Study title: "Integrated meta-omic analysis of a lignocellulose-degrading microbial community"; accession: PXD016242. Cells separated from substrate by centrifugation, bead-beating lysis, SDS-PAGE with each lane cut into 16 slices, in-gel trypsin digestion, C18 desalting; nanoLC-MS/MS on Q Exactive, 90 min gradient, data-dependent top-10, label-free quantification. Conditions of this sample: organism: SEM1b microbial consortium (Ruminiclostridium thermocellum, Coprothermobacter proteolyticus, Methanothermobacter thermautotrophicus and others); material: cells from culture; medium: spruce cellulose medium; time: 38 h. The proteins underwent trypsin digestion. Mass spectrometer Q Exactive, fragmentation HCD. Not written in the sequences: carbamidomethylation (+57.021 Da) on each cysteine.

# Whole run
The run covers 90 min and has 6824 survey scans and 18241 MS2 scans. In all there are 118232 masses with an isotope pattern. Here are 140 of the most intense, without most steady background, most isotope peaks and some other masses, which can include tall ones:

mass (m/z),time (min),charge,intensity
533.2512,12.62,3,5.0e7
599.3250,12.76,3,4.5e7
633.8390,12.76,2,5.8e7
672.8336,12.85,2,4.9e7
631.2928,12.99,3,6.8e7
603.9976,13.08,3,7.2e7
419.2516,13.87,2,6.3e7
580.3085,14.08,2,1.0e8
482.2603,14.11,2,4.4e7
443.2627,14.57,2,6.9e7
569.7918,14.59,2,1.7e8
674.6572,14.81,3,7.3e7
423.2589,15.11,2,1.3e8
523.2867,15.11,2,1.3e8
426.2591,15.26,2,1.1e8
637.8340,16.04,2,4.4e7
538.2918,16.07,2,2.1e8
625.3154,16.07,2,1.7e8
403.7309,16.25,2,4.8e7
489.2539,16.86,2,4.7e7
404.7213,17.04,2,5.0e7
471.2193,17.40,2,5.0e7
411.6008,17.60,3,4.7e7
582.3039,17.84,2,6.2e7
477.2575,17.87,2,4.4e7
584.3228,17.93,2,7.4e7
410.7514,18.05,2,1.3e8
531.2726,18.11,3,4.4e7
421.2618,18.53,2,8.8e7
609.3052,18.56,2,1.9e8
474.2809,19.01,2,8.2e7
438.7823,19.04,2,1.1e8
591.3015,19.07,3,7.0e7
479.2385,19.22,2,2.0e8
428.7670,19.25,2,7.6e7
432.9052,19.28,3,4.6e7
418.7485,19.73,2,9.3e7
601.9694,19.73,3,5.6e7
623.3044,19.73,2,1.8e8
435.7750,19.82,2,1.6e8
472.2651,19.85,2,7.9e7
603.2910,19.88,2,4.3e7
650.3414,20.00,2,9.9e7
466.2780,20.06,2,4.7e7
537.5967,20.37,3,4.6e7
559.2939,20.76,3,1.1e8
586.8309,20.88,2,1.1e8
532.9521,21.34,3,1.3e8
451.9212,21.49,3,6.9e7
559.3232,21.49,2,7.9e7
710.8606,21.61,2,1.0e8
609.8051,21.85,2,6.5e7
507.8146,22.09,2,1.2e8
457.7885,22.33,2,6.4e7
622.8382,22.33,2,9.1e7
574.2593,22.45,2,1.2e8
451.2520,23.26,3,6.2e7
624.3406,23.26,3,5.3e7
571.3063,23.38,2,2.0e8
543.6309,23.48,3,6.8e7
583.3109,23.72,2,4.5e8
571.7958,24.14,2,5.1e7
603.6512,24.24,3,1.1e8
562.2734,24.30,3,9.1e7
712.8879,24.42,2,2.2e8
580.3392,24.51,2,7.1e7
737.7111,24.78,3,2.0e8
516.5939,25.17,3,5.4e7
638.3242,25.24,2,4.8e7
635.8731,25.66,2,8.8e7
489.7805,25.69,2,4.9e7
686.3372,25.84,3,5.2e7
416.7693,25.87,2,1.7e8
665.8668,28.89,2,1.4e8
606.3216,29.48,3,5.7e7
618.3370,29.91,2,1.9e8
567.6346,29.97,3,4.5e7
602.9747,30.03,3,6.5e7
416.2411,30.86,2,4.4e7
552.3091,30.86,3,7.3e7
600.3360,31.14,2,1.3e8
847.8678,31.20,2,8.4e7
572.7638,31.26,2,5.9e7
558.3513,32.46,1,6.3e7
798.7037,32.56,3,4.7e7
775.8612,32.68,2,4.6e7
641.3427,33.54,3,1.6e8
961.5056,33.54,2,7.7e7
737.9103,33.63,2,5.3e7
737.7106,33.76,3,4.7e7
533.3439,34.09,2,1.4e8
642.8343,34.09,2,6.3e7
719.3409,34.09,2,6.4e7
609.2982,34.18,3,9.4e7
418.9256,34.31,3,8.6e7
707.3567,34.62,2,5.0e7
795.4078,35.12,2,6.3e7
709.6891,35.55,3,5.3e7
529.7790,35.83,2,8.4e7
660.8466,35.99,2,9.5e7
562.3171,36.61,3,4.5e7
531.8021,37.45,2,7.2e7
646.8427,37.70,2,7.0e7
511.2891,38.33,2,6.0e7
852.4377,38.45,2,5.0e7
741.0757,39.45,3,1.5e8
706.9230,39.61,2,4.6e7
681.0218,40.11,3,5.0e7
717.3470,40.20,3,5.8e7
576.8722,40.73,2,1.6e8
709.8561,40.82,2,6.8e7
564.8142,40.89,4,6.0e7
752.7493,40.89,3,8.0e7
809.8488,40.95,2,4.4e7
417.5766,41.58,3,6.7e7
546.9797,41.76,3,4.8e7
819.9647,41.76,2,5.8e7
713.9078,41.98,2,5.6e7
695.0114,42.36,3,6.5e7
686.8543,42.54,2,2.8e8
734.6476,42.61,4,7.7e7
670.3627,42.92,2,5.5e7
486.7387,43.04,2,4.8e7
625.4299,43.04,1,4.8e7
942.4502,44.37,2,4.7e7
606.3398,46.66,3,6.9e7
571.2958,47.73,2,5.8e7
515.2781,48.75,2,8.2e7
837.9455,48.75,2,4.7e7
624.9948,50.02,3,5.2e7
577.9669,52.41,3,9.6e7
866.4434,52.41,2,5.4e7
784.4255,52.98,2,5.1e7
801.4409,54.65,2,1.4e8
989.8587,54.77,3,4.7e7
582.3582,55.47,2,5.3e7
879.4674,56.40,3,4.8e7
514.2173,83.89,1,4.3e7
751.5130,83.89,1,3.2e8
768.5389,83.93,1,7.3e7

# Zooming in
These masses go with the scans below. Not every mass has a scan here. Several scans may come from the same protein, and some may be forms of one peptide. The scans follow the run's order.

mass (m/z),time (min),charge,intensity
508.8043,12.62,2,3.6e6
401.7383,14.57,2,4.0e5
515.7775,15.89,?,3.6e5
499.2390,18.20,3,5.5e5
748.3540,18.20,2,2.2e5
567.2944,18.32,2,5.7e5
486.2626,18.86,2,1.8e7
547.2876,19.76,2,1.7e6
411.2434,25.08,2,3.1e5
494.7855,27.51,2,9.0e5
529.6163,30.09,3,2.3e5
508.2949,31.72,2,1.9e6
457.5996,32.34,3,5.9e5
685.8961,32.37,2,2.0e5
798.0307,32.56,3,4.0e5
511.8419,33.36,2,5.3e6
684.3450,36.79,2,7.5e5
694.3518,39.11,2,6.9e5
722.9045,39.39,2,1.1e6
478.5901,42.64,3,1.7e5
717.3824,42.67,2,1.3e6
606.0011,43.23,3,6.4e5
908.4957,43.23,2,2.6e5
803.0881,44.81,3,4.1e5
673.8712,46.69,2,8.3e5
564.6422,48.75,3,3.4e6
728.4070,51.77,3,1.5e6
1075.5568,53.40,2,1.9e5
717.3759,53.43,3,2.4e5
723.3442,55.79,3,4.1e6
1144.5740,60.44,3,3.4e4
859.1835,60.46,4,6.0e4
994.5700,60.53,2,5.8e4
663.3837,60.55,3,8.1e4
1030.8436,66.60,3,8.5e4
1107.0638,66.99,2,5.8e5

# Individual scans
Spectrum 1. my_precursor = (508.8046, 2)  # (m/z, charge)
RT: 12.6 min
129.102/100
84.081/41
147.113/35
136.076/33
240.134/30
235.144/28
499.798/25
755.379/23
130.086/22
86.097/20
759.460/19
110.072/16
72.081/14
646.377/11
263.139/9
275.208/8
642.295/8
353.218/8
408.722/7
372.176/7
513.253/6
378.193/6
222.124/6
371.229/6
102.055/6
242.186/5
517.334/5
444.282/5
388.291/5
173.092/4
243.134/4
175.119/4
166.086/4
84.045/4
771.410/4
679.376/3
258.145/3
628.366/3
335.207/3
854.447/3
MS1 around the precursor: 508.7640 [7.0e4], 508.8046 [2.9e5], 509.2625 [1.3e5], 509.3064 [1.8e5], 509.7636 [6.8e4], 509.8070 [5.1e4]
Fragment ions: y1 +K = 147.113, y2 +K = 275.208, y3 +L = 388.291, y4 +E = 517.334, y5 +E = 646.377, y6 +I = 759.460, y7^2 +K = 444.282, b2 +EK = 258.145, b3 +I = 371.229, y1-H2O = 129.102, y1-NH3 = 130.086, y5-H2O = 628.366, b2-H2O = 240.134, b3-H2O = 353.218, a1 = 102.055, precursor-H2O^2 = 499.798, IEE internal = 372.176, imm E-H2O = 84.045, imm K-NH3 = 84.081, imm L/I = 86.097
Best match: EKIEELKK (prob. 90%)
Probable co-eluting peptide: YVLENHSR (2+), giving y1 = 175.119, b2 = 263.139, y4 = 513.253, y5 = 642.295, y6 = 755.379, y7 = 854.447

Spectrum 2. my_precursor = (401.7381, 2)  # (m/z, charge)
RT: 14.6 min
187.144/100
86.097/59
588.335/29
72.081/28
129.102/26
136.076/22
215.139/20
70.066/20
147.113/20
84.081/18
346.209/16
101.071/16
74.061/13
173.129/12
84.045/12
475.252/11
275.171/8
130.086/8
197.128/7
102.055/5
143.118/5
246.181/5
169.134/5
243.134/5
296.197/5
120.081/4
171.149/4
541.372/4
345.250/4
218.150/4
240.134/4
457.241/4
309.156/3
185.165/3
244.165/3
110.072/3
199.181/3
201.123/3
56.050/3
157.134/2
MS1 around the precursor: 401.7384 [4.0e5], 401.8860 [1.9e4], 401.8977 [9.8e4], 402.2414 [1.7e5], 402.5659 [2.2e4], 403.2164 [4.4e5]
Fragment ions: y1 +K = 147.113, y2 +A = 218.150, y3 +G = 275.171, y4 +A = 346.209, y5 +E = 475.252, y6 +I = 588.335, b2 +TL = 215.139, y1-H2O = 129.102, y1-NH3 = 130.086, y2-NH3 = 201.123, y5-H2O = 457.241, b2-H2O = 197.128, a1 = 74.061, a2 = 187.144, IE internal = 243.134, imm E-H2O = 84.045, imm K-NH3 = 84.081, imm L/I = 86.097, imm E = 102.055
Best match: TLIEAGAK (prob. 99%)

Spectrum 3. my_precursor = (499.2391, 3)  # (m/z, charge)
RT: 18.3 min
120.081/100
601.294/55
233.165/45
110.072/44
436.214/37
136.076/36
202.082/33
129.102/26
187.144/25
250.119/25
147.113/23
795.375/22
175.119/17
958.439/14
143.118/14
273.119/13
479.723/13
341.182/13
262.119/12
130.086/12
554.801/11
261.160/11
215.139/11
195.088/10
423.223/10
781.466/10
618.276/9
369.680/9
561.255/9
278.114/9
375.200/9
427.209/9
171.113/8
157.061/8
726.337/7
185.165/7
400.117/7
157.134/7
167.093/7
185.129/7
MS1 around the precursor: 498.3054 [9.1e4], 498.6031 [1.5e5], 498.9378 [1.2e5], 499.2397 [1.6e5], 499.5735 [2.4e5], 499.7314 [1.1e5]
Fragment ions: y1 +R = 175.119, y5 = 601.294, y6^2 +H = 369.680, y7 +G = 795.375, y8 +Y = 958.439, y8^2 = 479.723, y10^2 +NY = 618.276, b2 +LF = 261.160, b3 +N = 375.200, b9^2 = 561.255, a2 = 233.165, GH-CO internal = 167.093, GH internal = 195.088, NY-CO internal = 250.119, FN internal = 262.119, NY internal = 278.114, imm H = 110.072, imm F = 120.081, imm Y = 136.076
Best match: LFNYYGHPEAER (prob. 99%)

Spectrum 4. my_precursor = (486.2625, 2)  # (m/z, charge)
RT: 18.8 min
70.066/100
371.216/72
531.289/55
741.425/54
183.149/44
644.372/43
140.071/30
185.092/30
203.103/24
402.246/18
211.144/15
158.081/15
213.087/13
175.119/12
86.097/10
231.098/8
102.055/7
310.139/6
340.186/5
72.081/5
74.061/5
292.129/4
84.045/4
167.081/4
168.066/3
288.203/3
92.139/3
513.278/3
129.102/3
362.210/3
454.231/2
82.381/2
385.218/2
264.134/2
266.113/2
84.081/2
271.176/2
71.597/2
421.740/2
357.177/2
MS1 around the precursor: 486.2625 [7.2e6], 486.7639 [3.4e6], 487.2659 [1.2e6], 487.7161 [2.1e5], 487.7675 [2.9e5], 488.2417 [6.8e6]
Fragment ions: y1 +R = 175.119, y2 +L = 288.203, y4 +NE = 531.289, y5 +L = 644.372, y6 +P = 741.425, y6^2 = 371.216, b2 +TE = 231.098, y2-NH3 = 271.176, y4-H2O = 513.278, y6-H2O^2 = 362.210, b2-H2O = 213.087, b3-H2O = 310.139, a1 = 74.061, a2 = 203.103, PL-CO internal = 183.149, PL internal = 211.144, EPL internal = 340.186, LNE internal = 357.177, EPLN internal = 454.231, imm P = 70.066, imm E-H2O = 84.045, imm L/I = 86.097, imm E = 102.055
Best match: TEPLNELR (prob. 50%); another sequence or form (prob. 50%)

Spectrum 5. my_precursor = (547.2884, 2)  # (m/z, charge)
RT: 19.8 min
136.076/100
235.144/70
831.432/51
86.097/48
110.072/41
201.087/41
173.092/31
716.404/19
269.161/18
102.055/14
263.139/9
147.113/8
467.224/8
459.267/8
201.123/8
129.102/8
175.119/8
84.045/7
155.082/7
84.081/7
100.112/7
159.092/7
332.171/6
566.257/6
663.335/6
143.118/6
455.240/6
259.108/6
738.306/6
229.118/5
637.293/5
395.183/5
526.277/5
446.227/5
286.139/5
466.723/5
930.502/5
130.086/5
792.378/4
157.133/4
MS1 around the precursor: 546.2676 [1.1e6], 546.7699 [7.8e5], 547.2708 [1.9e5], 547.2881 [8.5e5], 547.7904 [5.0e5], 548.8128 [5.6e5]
Fragment ions: y1 +R = 175.119, y5 = 459.267, y8 +GLS = 716.404, y9 +D = 831.432, y10 +V = 930.502, b2 +YV = 263.139, a2 = 235.144, LS internal = 201.123, DGL internal = 286.139, imm L/I = 86.097, imm Y = 136.076
Best match: YVDGLSGAVGR (prob. 99%)

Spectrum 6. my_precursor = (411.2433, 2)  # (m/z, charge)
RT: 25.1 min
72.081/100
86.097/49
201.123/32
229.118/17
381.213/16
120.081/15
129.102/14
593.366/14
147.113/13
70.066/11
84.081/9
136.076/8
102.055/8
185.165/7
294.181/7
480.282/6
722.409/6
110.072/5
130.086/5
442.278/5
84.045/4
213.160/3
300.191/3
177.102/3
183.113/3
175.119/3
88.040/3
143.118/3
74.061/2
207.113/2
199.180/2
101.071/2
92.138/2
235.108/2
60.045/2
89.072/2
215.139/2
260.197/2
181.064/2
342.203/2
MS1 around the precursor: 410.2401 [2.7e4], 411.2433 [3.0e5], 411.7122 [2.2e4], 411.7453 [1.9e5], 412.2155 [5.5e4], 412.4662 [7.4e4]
Fragment ions: y1 +K = 147.113, y2 +F = 294.181, y3 +S = 381.213, y4 +V = 480.282, y5 +L = 593.366, y6 +E = 722.409, b2 +VE = 229.118, b3 +L = 342.203, y1-H2O = 129.102, y1-NH3 = 130.086, a2 = 201.123, LV-CO internal = 185.165, SF-CO internal = 207.113, LV internal = 213.160, SF internal = 235.108, LVS internal = 300.191, imm S = 60.045, imm V = 72.081, imm E-H2O = 84.045, imm K-NH3 = 84.081, imm L/I = 86.097, imm E = 102.055, imm F = 120.081
Best match: VELVSFK (prob. 99%)

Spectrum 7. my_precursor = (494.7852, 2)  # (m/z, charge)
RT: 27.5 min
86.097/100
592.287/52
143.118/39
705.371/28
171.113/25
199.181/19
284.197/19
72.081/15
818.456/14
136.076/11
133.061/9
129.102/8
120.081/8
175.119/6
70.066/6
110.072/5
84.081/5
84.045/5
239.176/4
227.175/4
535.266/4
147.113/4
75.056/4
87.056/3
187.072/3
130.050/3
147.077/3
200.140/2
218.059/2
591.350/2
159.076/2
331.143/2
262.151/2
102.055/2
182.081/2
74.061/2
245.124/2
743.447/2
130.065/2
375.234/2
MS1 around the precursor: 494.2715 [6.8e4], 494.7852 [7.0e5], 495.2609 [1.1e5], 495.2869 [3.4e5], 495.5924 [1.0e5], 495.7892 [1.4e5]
Fragment ions: y1 +R = 175.119, y2 +S = 262.151, y3 +I = 375.234, y4 +C = 535.266, y5 +G = 592.287, y6 +I = 705.371, y7 +L = 818.456, b2 +GI = 171.113, b3 +L = 284.197, y2-NH3 = 245.124, a2 = 143.118, IL-CO internal = 199.181, GC internal = 218.059, IL internal = 227.175, IGC internal = 331.143, imm L/I = 86.097
Best match: GILIGCISR (prob. 99%)

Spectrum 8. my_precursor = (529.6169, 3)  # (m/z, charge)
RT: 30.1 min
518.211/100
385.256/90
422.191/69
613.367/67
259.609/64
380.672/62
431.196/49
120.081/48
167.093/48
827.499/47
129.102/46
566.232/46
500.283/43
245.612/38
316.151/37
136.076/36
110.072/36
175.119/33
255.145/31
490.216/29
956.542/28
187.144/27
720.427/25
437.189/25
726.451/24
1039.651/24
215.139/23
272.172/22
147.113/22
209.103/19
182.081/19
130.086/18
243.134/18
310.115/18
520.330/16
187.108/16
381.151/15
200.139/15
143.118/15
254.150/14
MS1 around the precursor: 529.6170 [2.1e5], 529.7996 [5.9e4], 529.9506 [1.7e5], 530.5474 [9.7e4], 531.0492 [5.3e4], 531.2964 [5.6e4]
Fragment ions: no ion series assigned
Best match: unknown

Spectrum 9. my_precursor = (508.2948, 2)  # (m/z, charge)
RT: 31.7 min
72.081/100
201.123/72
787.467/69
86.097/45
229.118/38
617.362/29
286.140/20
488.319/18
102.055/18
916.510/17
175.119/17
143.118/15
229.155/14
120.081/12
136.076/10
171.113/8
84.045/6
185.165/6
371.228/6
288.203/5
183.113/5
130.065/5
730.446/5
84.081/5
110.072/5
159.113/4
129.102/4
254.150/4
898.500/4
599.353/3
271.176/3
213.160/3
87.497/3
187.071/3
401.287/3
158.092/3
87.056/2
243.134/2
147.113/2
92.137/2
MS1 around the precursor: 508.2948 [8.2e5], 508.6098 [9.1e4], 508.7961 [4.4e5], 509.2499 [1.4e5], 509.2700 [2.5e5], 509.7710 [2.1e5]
Fragment ions: y1 +R = 175.119, y2 +I = 288.203, y3 +L = 401.287, y4 +S = 488.319, y5 +E = 617.362, y6 +I = 730.446, y7 +G = 787.467, y8 +E = 916.510, b2 +VE = 229.118, b3 +G = 286.140, y1-NH3 = 158.092, y2-NH3 = 271.176, y5-H2O = 599.353, y8-H2O = 898.500, a2 = 201.123, GI-CO internal = 143.118, GI internal = 171.113, EG internal = 187.071, IE internal = 243.134, imm V = 72.081, imm E-H2O = 84.045, imm L/I = 86.097, imm E = 102.055
Best match: VEGIESLIR (prob. 99%)

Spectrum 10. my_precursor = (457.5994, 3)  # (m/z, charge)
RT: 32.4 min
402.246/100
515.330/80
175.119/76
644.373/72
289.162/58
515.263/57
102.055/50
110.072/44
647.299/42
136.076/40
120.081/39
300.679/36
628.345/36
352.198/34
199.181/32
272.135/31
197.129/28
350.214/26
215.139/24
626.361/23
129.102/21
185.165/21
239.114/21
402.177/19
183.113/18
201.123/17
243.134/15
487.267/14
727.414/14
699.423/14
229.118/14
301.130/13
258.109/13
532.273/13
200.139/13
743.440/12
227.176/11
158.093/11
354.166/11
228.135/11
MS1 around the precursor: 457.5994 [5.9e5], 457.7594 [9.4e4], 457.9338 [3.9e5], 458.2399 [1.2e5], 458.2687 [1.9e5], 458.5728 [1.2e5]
Fragment ions: y1 +R = 175.119, y2 +N = 289.162, y3 +L = 402.246, y4 +L = 515.330, y5 +E = 644.373, y6 +V = 743.440, b2 +IT = 215.139, b3 +H = 352.198, b4 +Y = 515.263, b5 +L = 628.345, b6 +V = 727.414, y1-NH3 = 158.093, y2-NH3 = 272.135, y5-H2O = 626.361, b2-H2O = 197.129, a4 = 487.267, a6 = 699.423, LL-CO internal = 199.181, LN-CO internal = 200.139, VE-CO internal = 201.123, LL internal = 227.176, LN internal = 228.135, VE internal = 229.118, TH internal = 239.114, EL internal = 243.134, HY internal = 301.130, THY internal = 402.177, imm E = 102.055, imm H = 110.072, imm Y = 136.076
Best match: ITHYLVELLNR (prob. 99%)

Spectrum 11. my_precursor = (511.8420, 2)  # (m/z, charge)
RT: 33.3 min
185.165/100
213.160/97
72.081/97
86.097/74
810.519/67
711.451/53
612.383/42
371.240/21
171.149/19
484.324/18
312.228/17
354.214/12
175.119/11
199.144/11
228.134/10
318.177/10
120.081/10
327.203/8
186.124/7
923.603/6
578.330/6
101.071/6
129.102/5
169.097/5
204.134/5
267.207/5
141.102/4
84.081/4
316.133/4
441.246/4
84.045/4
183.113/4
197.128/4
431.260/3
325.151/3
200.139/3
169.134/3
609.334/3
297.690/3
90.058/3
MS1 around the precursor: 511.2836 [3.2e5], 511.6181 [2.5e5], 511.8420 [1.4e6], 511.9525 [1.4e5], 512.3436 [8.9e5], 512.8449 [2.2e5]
Fragment ions: no ion series assigned
Best match: none found

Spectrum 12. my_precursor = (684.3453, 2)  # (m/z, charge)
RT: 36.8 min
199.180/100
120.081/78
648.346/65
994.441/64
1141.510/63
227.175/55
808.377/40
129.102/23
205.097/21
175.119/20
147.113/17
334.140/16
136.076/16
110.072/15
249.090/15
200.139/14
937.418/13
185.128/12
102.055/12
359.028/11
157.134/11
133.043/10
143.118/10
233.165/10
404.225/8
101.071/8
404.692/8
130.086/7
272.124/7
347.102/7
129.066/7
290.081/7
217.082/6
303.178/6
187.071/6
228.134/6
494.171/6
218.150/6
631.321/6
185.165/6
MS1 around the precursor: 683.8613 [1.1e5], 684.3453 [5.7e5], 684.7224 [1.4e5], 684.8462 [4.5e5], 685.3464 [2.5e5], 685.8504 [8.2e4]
Fragment ions: y1 +R = 175.119, y2 +Q = 303.178, y3 +T = 404.225, y5 +PF = 648.346, y6 +C = 808.377, y6^2 = 404.692, y7 +E = 937.418, y8 +G = 994.441, y9 +F = 1141.510, b2 +LL = 227.175, y5-NH3 = 631.321, a2 = 199.180, GE internal = 187.071, FG internal = 205.097, EC internal = 290.081, FGE internal = 334.140, GEC internal = 347.102, FGEC internal = 494.171, imm Q = 101.071, imm E = 102.055, imm F = 120.081, imm C(cam) = 133.043
Best match: LLFGECPFTQR (prob. 99%)

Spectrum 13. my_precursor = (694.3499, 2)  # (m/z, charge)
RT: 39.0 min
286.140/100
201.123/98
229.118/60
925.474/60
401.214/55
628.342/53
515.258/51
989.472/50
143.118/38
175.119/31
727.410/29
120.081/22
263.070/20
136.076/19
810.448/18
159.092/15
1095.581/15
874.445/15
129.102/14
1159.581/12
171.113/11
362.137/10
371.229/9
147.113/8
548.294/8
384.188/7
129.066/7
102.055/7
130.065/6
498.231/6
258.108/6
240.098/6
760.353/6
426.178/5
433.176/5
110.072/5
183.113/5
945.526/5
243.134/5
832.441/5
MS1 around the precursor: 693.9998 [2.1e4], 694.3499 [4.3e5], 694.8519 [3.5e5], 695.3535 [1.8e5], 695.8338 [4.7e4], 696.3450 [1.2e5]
Fragment ions: y1 +R = 175.119, y3 +PE = 401.214, y4 +N = 515.258, y5 +I = 628.342, y6 +V = 727.410, y7 +M[+15.9949] = 874.445, y8 +D = 989.472, y10 +GI = 1159.581, b2 +DL = 229.118, b3 +G = 286.140, b7 = 760.353, y3-NH3 = 384.188, y4-NH3 = 498.231, y7-CH4SO = 810.448, y8-CH4SO = 925.474, y10-CH4SO = 1095.581, a2 = 201.123, LG-CO internal = 143.118, LG internal = 171.113, DM[+15.9949] internal = 263.070, DM[+15.9949]V internal = 362.137, GIDM[+15.9949] internal = 433.176, imm E = 102.055
Best match: DLGIDM[+15.9949]VINPER (prob. 99%)

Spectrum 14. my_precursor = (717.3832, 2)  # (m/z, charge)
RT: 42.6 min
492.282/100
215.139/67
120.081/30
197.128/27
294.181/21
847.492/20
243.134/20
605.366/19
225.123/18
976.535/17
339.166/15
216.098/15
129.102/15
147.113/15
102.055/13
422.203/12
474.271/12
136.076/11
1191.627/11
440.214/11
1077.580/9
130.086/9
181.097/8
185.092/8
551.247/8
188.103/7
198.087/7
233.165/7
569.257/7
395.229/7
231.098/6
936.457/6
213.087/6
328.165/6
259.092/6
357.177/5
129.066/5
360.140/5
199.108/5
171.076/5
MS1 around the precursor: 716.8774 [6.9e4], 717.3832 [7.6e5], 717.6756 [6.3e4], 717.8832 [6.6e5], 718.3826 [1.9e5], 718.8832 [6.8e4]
Fragment ions: y1 +K = 147.113, y2 +F = 294.181, y3 +T = 395.229, y4 +P = 492.282, y5 +L = 605.366, y7 +EL = 847.492, y8 +E = 976.535, y9 +T = 1077.580, y10 +N = 1191.627, b2 +EL = 243.134, b3 +N = 357.177, y1-H2O = 129.102, y1-NH3 = 130.086, y4-H2O = 474.271, b2-H2O = 225.123, b3-H2O = 339.166, b4-H2O = 440.214, b5-H2O = 569.257, a1 = 102.055, a2 = 215.139, PT-H2O internal = 181.097, NT-CO internal = 188.103, NT-H2O internal = 198.087, PT internal = 199.108, TE-H2O internal = 213.087, NT internal = 216.098, TE internal = 231.098, EE internal = 259.092, TEE internal = 360.140, imm F = 120.081
Best match: ELNTEELLPTFK (prob. 99%)

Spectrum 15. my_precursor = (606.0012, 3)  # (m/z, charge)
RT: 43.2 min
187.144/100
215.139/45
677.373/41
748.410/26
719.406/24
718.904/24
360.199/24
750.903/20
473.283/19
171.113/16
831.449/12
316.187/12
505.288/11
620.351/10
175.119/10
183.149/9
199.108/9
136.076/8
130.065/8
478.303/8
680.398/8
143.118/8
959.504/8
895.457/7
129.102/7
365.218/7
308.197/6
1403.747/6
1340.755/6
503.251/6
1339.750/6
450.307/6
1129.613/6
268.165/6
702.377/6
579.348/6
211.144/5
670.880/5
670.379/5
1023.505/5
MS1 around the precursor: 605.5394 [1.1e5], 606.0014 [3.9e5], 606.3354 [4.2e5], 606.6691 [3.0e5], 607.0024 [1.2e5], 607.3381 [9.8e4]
Fragment ions: y1 +R = 175.119, y3 +GQ = 360.199, y4 +L = 473.283, y5 +F = 620.351, y6 +G = 677.373, y7 +A = 748.410, y9 +QM[+15.9949] = 1023.505, y13 = 1403.747, y13^2 = 702.377, y14^2 +P = 750.903, b2 +TI = 215.139, b3 +T = 316.187, b7 = 680.398, y8-CH4SO = 831.449, y9-CH4SO = 959.504, y11-CH4SO = 1129.613, y13-CH4SO = 1339.750, y13-CH4SO^2 = 670.379, y14-CH4SO^2 = 718.904, a2 = 187.144, LG-CO internal = 143.118, LG internal = 171.113, PL-CO internal = 183.149, TP internal = 199.108, PL internal = 211.144, PLG internal = 268.165, PPL internal = 308.197, PPLG internal = 365.218, PPLGI internal = 478.303, y13-CH4SO^2+i = 670.880, y14-CH4SO^2+i = 719.406, y13-CH4SO+i = 1340.755
Best match: TITPPLGIQM[+15.9949]AGFLGQR (prob. 99%)

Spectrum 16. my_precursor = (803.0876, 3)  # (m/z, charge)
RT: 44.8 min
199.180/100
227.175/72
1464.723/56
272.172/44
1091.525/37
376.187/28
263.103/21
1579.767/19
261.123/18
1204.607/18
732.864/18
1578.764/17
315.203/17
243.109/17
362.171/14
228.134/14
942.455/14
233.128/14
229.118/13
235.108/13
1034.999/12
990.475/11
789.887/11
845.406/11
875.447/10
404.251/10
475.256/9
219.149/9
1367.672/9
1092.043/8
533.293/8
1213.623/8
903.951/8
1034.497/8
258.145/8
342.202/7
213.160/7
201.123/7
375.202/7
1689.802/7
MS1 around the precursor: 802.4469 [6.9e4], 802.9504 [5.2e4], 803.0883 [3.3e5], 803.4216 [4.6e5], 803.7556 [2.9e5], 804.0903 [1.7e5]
Fragment ions: y3 +KEK = 404.251, y4 +E = 533.293, y7 +ENV = 875.447, y8 +D = 990.475, y9 +T = 1091.525, y10 +L = 1204.607, y11 +Y = 1367.672, y12 +P = 1464.723, y12^2 = 732.864, y13 +N = 1578.764, y13^2 = 789.887, y17^2 = 1034.497, b2 +LL = 227.175, y2-H2O = 258.145, y14-NH3 = 1689.802, y14-NH3^2 = 845.406, a2 = 199.180, LD-CO internal = 201.123, VQ internal = 228.134, LD internal = 229.118, PY-CO internal = 233.128, DF-CO internal = 235.108, QN internal = 243.109, PY internal = 261.123, DF internal = 263.103, LLD internal = 342.202, DFV internal = 362.171, FVQ internal = 375.202, LDF internal = 376.187, LDFV internal = 475.256, y17^2+i = 1034.999, y13+i = 1579.767
Best match: LLLDFVQNPYLTDENVEKEK (prob. 99%)

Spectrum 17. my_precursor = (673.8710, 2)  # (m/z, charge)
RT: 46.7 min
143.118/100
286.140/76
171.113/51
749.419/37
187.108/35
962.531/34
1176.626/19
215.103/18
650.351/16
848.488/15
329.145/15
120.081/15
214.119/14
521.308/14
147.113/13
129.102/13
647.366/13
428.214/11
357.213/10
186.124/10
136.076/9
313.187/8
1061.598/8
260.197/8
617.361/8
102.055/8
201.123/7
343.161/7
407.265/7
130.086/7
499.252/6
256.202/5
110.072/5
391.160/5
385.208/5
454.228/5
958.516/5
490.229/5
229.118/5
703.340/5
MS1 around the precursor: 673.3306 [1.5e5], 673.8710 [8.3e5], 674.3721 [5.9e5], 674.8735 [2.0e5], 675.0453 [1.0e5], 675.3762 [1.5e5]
Fragment ions: y1 +K = 147.113, y2 +L = 260.197, y3 +F = 407.265, y4 +N = 521.308, y5 +E = 650.351, y6 +V = 749.419, y7 +V = 848.488, y8 +N = 962.531, y9 +V = 1061.598, y10 +D = 1176.626, b2 +AV = 171.113, b3 +D = 286.140, b4 +V = 385.208, b5 +N = 499.252, y1-H2O = 129.102, y1-NH3 = 130.086, a2 = 143.118, a4 = 357.213, VN-CO internal = 186.124, VD-CO internal = 187.108, VE-CO internal = 201.123, VN internal = 214.119, VD internal = 215.103, VE internal = 229.118, VNV internal = 313.187, DVN internal = 329.145, VEN internal = 343.161, ENF internal = 391.160, VDVN internal = 428.214, VENF internal = 490.229, imm E = 102.055, imm F = 120.081
Best match: AVDVNVVENFLK (prob. 99%)

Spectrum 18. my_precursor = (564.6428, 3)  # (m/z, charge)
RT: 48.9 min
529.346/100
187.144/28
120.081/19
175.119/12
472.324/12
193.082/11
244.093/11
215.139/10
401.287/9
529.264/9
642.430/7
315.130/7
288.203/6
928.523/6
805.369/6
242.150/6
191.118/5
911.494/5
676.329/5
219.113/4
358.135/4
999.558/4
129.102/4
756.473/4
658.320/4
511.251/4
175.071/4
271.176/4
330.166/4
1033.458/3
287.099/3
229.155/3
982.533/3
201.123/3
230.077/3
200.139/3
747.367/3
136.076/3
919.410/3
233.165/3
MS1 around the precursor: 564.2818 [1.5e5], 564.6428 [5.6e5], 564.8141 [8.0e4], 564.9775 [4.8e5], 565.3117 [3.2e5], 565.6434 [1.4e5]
Fragment ions: no ion series assigned
Best match: no peptide assigned

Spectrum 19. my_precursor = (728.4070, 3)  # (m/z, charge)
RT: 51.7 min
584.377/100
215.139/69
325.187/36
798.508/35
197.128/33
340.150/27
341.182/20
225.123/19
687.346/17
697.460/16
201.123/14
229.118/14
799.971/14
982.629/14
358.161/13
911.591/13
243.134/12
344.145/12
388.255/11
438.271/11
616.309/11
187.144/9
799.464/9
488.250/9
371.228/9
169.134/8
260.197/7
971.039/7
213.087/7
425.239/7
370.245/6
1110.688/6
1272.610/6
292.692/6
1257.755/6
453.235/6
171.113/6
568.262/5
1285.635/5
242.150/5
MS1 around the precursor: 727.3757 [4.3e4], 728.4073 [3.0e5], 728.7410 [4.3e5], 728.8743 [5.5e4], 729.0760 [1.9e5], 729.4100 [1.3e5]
Fragment ions: y2 +LK = 260.197, y3 +Q = 388.255, y5 +PV = 584.377, y5^2 = 292.692, y6 +I = 697.460, y7 +T = 798.508, y8 +I = 911.591, y9 +A = 982.629, y10 +Q = 1110.688, y11 +F = 1257.755, y14^2 +PDK = 799.464, y17^2 +DLD = 971.039, b2 +EI = 243.134, b3 +D = 358.161, b11 = 1272.610, y3-H2O = 370.245, y3-NH3 = 371.228, b2-H2O = 225.123, b3-H2O = 340.150, b4-H2O = 453.235, b5-H2O = 568.262, a2 = 215.139, PV-CO internal = 169.134, PV internal = 197.128, ID-CO internal = 201.123, DP internal = 213.087, ID internal = 229.118, QL internal = 242.150, PVQ internal = 325.187, PDK internal = 341.182, DLD internal = 344.145, IPVQ internal = 438.271, PDKF internal = 488.250, PDKFQ internal = 616.309, PDKFQA internal = 687.346, y14^2+i = 799.971
Best match: EIDLDPDKFQAITIPVQLK (prob. 99%)

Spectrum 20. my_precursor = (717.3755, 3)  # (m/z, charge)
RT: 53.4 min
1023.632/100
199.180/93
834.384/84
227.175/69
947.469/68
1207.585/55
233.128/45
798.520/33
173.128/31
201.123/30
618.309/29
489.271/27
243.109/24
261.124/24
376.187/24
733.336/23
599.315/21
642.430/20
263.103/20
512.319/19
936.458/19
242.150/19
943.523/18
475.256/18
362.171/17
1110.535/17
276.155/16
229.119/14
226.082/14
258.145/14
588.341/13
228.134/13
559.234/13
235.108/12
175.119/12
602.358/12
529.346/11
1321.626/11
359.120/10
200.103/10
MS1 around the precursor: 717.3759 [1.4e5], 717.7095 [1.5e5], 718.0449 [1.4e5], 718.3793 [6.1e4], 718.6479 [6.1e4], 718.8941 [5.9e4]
Compared with scan 16, this peptide measures about 257.14 Da lighter. Shared peaks include scan 16's b2. Moved by the same mass: scan 16's y4 to 276.155 (y2 here), y7 to 618.309 (y5 here), y8 to 733.336 (y6 here), y9 to 834.384 (y7 here), y10 to 947.469 (y8 here).
Fragment ions: y2 +EK = 276.155, y4 +NV = 489.271, y5 +E = 618.309, y6 +D = 733.336, y7 +T = 834.384, y8 +L = 947.469, y9 +Y = 1110.535, y10 +P = 1207.585, y11 +N = 1321.626, b2 +LL = 227.175, b5 +LDF = 602.358, b8 +VQN = 943.523, y2-H2O = 258.145, a2 = 199.180, LD-CO internal = 201.123, VQ internal = 228.134, LD internal = 229.119, PY-CO internal = 233.128, DF-CO internal = 235.108, QN internal = 243.109, PY internal = 261.124, DF internal = 263.103, DEN internal = 359.120, DFV internal = 362.171, LDF internal = 376.187, LDFV internal = 475.256
Best match: LLLDFVQNPYLTDENVEK (prob. 99%)

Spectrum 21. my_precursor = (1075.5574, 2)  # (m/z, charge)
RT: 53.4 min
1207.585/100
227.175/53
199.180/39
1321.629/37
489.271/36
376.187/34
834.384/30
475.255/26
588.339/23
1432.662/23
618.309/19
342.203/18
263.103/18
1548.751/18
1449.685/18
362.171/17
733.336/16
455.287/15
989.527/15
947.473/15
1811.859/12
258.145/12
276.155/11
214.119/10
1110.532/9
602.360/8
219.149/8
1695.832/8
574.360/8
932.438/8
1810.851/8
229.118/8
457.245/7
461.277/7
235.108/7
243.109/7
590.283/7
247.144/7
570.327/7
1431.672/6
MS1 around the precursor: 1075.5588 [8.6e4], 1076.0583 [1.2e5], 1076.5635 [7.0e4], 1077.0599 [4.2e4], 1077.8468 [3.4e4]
Same neutral mass as scan 20, at another charge and at about the same time. Recurring here: scan 20's y4, y5, y6, y7, y8, y9, y10 and y11.
Fragment ions: y2 +EK = 276.155, y4 +NV = 489.271, y5 +E = 618.309, y6 +D = 733.336, y7 +T = 834.384, y8 +L = 947.473, y9 +Y = 1110.532, y10 +P = 1207.585, y11 +N = 1321.629, y12 +Q = 1449.685, y13 +V = 1548.751, y14 +F = 1695.832, y15 +D = 1810.851, b2 +LL = 227.175, b4 +LD = 455.287, b5 +F = 602.360, y2-H2O = 258.145, y12-H2O = 1431.672, y12-NH3 = 1432.662, a2 = 199.180, a5 = 574.360, NV internal = 214.119, FV-CO internal = 219.149, LD internal = 229.118, DF-CO internal = 235.108, QN internal = 243.109, FV internal = 247.144, DF internal = 263.103, LLD internal = 342.203, DFV internal = 362.171, LDF internal = 376.187, LDFV internal = 475.255, PYLTD internal = 590.283, y15+i = 1811.859
Best match: LLLDFVQNPYLTDENVEK (prob. 99%)

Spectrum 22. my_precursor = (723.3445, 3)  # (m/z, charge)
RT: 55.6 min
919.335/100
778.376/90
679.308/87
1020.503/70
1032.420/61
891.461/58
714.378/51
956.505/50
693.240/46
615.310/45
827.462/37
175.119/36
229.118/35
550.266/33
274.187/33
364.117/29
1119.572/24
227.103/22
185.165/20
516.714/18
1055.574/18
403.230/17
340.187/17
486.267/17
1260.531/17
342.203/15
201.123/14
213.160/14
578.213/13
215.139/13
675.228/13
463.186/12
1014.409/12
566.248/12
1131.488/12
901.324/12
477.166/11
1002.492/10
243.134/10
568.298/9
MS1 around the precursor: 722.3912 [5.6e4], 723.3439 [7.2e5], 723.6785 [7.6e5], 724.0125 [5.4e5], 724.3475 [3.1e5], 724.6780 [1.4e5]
Fragment ions: y1 +R = 175.119, y2 +V = 274.187, y3 +E = 403.230, y4 +M[+15.9949] = 550.266, y5 +E = 679.308, y6 +V = 778.376, y7 +L = 891.461, y9 +LD = 1119.572, y4-CH4SO = 486.267, y5-CH4SO = 615.310, y6-CH4SO = 714.378, y7-CH4SO = 827.462, y9-CH4SO = 1055.574, LLD internal = 342.203
Best match: VDMVDDEELLDLVEM[+15.9949]EVR at M+3 (prob. 90%)

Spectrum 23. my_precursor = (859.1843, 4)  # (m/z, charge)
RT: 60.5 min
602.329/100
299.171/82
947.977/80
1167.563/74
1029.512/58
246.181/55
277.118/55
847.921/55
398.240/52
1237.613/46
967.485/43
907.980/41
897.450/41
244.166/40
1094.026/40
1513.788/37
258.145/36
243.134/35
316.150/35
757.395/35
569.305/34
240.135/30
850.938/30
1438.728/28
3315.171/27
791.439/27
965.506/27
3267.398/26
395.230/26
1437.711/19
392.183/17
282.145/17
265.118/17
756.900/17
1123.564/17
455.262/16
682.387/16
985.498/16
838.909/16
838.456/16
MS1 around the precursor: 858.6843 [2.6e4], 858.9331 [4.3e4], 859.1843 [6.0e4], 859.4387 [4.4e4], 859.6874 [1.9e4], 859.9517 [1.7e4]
Fragment ions: y2 +VK = 246.181, y8 = 965.506, y10 +SA = 1123.564, y11 +N = 1237.613, y13 +TV = 1437.711, y15^2 +EQ = 847.921, y16^2 +V = 897.450, y17^2 +T = 947.977, y18^2 +Y = 1029.512, y19^2 +E = 1094.026, y20^2 +F = 1167.563, b3 +VQA = 299.171, b4 +V = 398.240, b5 +G = 455.262, b6 +N = 569.305, b7 +I = 682.387, b10 +DST = 985.498, y15-H2O^2 = 838.909, b3-NH3 = 282.145, b10-H2O = 967.485, LE internal = 243.134, YT internal = 265.118, FE internal = 277.118, IDS internal = 316.150
Best match: VQAVGNIDSTLFEYTVEQTVNSALESM[+15.9949]KDVK at M+2 (prob. 99%)

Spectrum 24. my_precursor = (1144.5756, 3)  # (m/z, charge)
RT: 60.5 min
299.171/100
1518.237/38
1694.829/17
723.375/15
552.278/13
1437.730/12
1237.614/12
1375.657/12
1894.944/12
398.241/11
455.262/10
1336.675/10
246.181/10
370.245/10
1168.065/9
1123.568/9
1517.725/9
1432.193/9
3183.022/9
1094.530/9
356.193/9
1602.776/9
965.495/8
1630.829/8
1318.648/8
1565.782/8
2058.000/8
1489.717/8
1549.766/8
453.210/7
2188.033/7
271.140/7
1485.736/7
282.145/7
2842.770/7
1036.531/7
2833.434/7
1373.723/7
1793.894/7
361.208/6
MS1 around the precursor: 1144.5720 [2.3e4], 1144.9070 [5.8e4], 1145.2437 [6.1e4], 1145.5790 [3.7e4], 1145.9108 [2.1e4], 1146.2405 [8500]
Fragment ions: y2 +VK = 246.181, y3 +D = 361.208, y6 +SM[+15.9949]K = 723.375, y8 +LE = 965.495, y9 +A = 1036.531, y10 +S = 1123.568, y11 +N = 1237.614, y12 +V = 1336.675, y13 +T = 1437.730, y14 +Q = 1565.782, y15 +E = 1694.829, y16 +V = 1793.894, y17 +T = 1894.944, y18 +Y = 2058.000, y24^2 = 1375.657, y25^2 +I = 1432.193, y27^2 +GN = 1517.725, y29^2 +AV = 1602.776, b3 +VQA = 299.171, b4 +V = 398.241, b5 +G = 455.262, y13-CH4SO = 1373.723, y15-CH4SO = 1630.829, y27-CH4SO^2 = 1485.736, b3-NH3 = 282.145, b6-NH3 = 552.278, a4 = 370.245, VGN internal = 271.140, QAVG internal = 356.193
Best match: VQAVGNIDSTLFEYTVEQTVNSALESM[+15.9949]KDVK (prob. 99%)

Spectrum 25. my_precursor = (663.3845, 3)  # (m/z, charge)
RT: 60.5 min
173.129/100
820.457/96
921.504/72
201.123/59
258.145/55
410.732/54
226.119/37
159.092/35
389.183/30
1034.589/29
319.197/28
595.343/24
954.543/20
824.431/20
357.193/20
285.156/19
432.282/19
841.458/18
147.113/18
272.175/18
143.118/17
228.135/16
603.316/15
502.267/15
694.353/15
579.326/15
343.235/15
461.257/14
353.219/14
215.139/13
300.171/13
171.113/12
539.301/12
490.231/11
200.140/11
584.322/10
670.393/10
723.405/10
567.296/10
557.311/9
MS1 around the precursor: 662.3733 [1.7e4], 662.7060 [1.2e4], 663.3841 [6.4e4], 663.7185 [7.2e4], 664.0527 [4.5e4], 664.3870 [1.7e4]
Fragment ions: y1 +K = 147.113, y3 +TA = 319.197, y4 +I = 432.282, y5 +Y = 595.343, y6 +Q = 723.405, y7 +P = 820.457, y7^2 = 410.732, y8 +T = 921.504, y8^2 = 461.257, y9 +I = 1034.589, b2 +SL = 201.123, b3 +G = 258.145, b5 +LW = 557.311, b6 +L = 670.393, b8 +GN = 841.458, b9 +I = 954.543, y2-H2O = 200.140, b4-H2O = 353.219, b5-H2O = 539.301, b8-NH3 = 824.431, a2 = 173.129, LG-CO internal = 143.118, LG internal = 171.113, IT internal = 215.139, PQ internal = 226.119, NI internal = 228.135, LW-CO internal = 272.175, LGN internal = 285.156, LW internal = 300.171, GLW internal = 357.193, PQY internal = 389.183, TPQY internal = 490.231, PQYI internal = 502.267, PQYIT internal = 603.316, imm W = 159.092
Best match: SLGLWLGNIITPQYITAK (prob. 90%)

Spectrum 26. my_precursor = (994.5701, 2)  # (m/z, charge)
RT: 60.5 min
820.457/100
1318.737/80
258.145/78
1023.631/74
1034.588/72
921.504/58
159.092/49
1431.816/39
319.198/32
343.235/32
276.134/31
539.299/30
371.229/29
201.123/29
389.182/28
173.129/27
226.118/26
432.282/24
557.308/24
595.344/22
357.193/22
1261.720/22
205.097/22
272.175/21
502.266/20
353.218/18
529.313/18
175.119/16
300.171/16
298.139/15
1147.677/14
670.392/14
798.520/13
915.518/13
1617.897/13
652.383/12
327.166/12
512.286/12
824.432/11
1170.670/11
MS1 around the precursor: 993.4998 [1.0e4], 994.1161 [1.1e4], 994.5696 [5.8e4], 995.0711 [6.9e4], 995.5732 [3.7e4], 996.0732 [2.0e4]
Same neutral mass as scan 25, at another charge and at about the same time. The peaks in common include scan 25's b5, b6, y3, y4, y5, y7, y8 and y9.
Fragment ions: y3 +TAK = 319.198, y4 +I = 432.282, y5 +Y = 595.344, y7 +PQ = 820.457, y8 +T = 921.504, y9 +I = 1034.588, y10 +I = 1147.677, y11 +N = 1261.720, y12 +G = 1318.737, y13 +L = 1431.816, y14 +W = 1617.897, b2 +SL = 201.123, b3 +G = 258.145, b4 +L = 371.229, b5 +W = 557.308, b6 +L = 670.392, b4-H2O = 353.218, b5-H2O = 539.299, b6-H2O = 652.383, b8-NH3 = 824.432, a2 = 173.129, a4 = 343.235, a5 = 529.313, PQ internal = 226.118, LW-CO internal = 272.175, LW internal = 300.171, TPQ internal = 327.166, GLW internal = 357.193, PQY internal = 389.182, PQYI internal = 502.266, imm W = 159.092
Best match: SLGLWLGNIITPQYITAK (prob. 99%)

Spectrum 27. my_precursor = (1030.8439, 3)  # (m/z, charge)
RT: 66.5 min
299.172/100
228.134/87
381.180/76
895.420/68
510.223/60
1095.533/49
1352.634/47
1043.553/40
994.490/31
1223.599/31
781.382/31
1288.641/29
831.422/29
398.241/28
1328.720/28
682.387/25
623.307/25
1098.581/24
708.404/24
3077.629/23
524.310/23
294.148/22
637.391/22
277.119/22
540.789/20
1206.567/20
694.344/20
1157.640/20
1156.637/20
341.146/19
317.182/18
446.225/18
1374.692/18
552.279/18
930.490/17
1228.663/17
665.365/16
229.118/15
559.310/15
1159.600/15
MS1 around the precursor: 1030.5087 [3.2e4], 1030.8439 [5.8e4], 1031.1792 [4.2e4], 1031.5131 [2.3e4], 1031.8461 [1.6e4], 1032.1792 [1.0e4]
Fragment ions: y2 +M[+15.9949]K = 294.148, y3 +S = 381.180, y4 +E = 510.223, y5 +L = 623.307, y6 +A = 694.344, y7 +S = 781.382, y8 +N = 895.420, y9 +V = 994.490, y10 +T = 1095.533, y11 +Q = 1223.599, y12 +E = 1352.634, b2 +VQ = 228.134, b3 +A = 299.172, b4 +V = 398.241, b7 +GNI = 682.387, b11 = 1098.581, b13 +FE = 1374.692, y2-NH3 = 277.119, y3-CH4SO = 317.182, y4-CH4SO = 446.225, y5-CH4SO = 559.310, y8-CH4SO = 831.422, y9-CH4SO = 930.490, y11-CH4SO = 1159.600, y11-NH3 = 1206.567, y12-CH4SO = 1288.641, b6-NH3 = 552.279, b7-NH3 = 665.365, ID internal = 229.118
Best match: VQAVGNIDSTLFEYTVEQTVNSALESM[+15.9949]K at M+1 (prob. 99%)

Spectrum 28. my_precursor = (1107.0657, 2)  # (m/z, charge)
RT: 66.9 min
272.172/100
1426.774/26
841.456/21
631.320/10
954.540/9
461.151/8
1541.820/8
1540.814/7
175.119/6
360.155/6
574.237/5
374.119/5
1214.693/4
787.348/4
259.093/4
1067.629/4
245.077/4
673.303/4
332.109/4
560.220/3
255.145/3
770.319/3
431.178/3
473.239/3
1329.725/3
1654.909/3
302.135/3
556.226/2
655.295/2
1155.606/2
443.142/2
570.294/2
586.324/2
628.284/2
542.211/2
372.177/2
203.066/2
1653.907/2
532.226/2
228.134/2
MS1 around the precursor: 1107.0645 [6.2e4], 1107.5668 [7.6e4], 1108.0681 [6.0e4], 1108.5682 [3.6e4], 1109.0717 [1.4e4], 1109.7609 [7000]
Fragment ions: no ion series assigned
Best match: unidentified

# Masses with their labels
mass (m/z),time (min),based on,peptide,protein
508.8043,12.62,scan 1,EKIEELKK,-
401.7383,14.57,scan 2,TLIEAGAK,Trk system potassium uptake protein TrkA (A3DK99)
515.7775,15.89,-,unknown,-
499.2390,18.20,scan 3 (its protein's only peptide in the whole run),LFNYYGHPEAER,ydbK (rests on one peptide)
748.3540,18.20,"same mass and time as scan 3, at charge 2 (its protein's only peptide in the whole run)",LFNYYGHPEAER,ydbK (rests on one peptide)
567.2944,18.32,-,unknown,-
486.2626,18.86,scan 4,TEPLNELR (only a guess),-
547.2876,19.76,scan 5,YVDGLSGAVGR,Trk system potassium uptake protein TrkA (A3DK99)
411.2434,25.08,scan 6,VELVSFK,Trk system potassium uptake protein TrkA (A3DK99)
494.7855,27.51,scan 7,GILIGCISR,Trk system potassium uptake protein TrkA (A3DK99)
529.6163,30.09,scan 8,unknown,-
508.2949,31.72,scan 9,VEGIESLIR,Neutral ceramidase (B5Y681)
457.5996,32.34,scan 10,ITHYLVELLNR,Trk system potassium uptake protein TrkA (A3DK99)
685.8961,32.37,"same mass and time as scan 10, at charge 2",ITHYLVELLNR,Trk system potassium uptake protein TrkA (A3DK99)
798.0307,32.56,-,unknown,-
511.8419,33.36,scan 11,unknown,-
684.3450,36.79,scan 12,LLFGECPFTQR,Neutral ceramidase (B5Y681)
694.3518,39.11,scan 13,DLGIDM[+15.9949]VINPER,Trk system potassium uptake protein TrkA (A3DK99)
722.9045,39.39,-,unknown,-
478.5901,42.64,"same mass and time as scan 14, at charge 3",ELNTEELLPTFK,Neutral ceramidase (B5Y681)
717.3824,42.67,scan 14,ELNTEELLPTFK,Neutral ceramidase (B5Y681)
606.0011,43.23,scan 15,TITPPLGIQM[+15.9949]AGFLGQR,Neutral ceramidase (B5Y681)
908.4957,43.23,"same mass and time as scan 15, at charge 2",TITPPLGIQM[+15.9949]AGFLGQR,Neutral ceramidase (B5Y681)
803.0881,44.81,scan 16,LLLDFVQNPYLTDENVEKEK,M16 family peptidase (L7VUB3)
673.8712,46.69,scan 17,AVDVNVVENFLK,Alanine--glyoxylate transaminase (A3DC25)
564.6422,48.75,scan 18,unknown,-
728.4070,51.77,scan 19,EIDLDPDKFQAITIPVQLK,Neutral ceramidase (B5Y681)
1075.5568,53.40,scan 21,LLLDFVQNPYLTDENVEK,M16 family peptidase (L7VUB3)
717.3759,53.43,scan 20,LLLDFVQNPYLTDENVEK,M16 family peptidase (L7VUB3)
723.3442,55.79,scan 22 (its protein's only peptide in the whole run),VDMVDDEELLDLVEM[+15.9949]EVR at M+3,tuf (rests on one peptide)
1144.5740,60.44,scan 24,VQAVGNIDSTLFEYTVEQTVNSALESM[+15.9949]KDVK,Neutral ceramidase (B5Y681)
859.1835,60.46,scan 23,VQAVGNIDSTLFEYTVEQTVNSALESM[+15.9949]KDVK at M+2,Neutral ceramidase (B5Y681)
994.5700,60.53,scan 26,SLGLWLGNIITPQYITAK,Trk system potassium uptake protein TrkA (A3DK99)
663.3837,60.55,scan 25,SLGLWLGNIITPQYITAK,Trk system potassium uptake protein TrkA (A3DK99)
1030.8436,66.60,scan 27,VQAVGNIDSTLFEYTVEQTVNSALESM[+15.9949]K at M+1,Neutral ceramidase (B5Y681)
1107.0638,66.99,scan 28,unknown,-

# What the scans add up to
- Scans 2, 5, 6, 7, 10, 13, 25 and 26: 7 peptides of Trk system potassium uptake protein TrkA (Cthe_3183, A3DK99, Acetivibrio thermocellus). These scans cover residues 58-65, 114-125, 151-157, 240-250, 346-363, 368-378 and 420-428 of its 465 residues.
- Scans 9, 12, 14, 15, 19, 23, 24 and 27: 7 peptides of Neutral ceramidase (COPRO5265_1503, B5Y681, Coprothermobacter proteolyticus). These scans cover residues 10-26, 109-139, 143-153, 160-171, 268-286 and 325-333 of its 434 residues.
- Scans 16, 20 and 21: 2 peptides of M16 family peptidase (Cst_c21890, L7VUB3, Thermoclostridium stercorarium). These scans cover residues 117-136 of its 425 residues.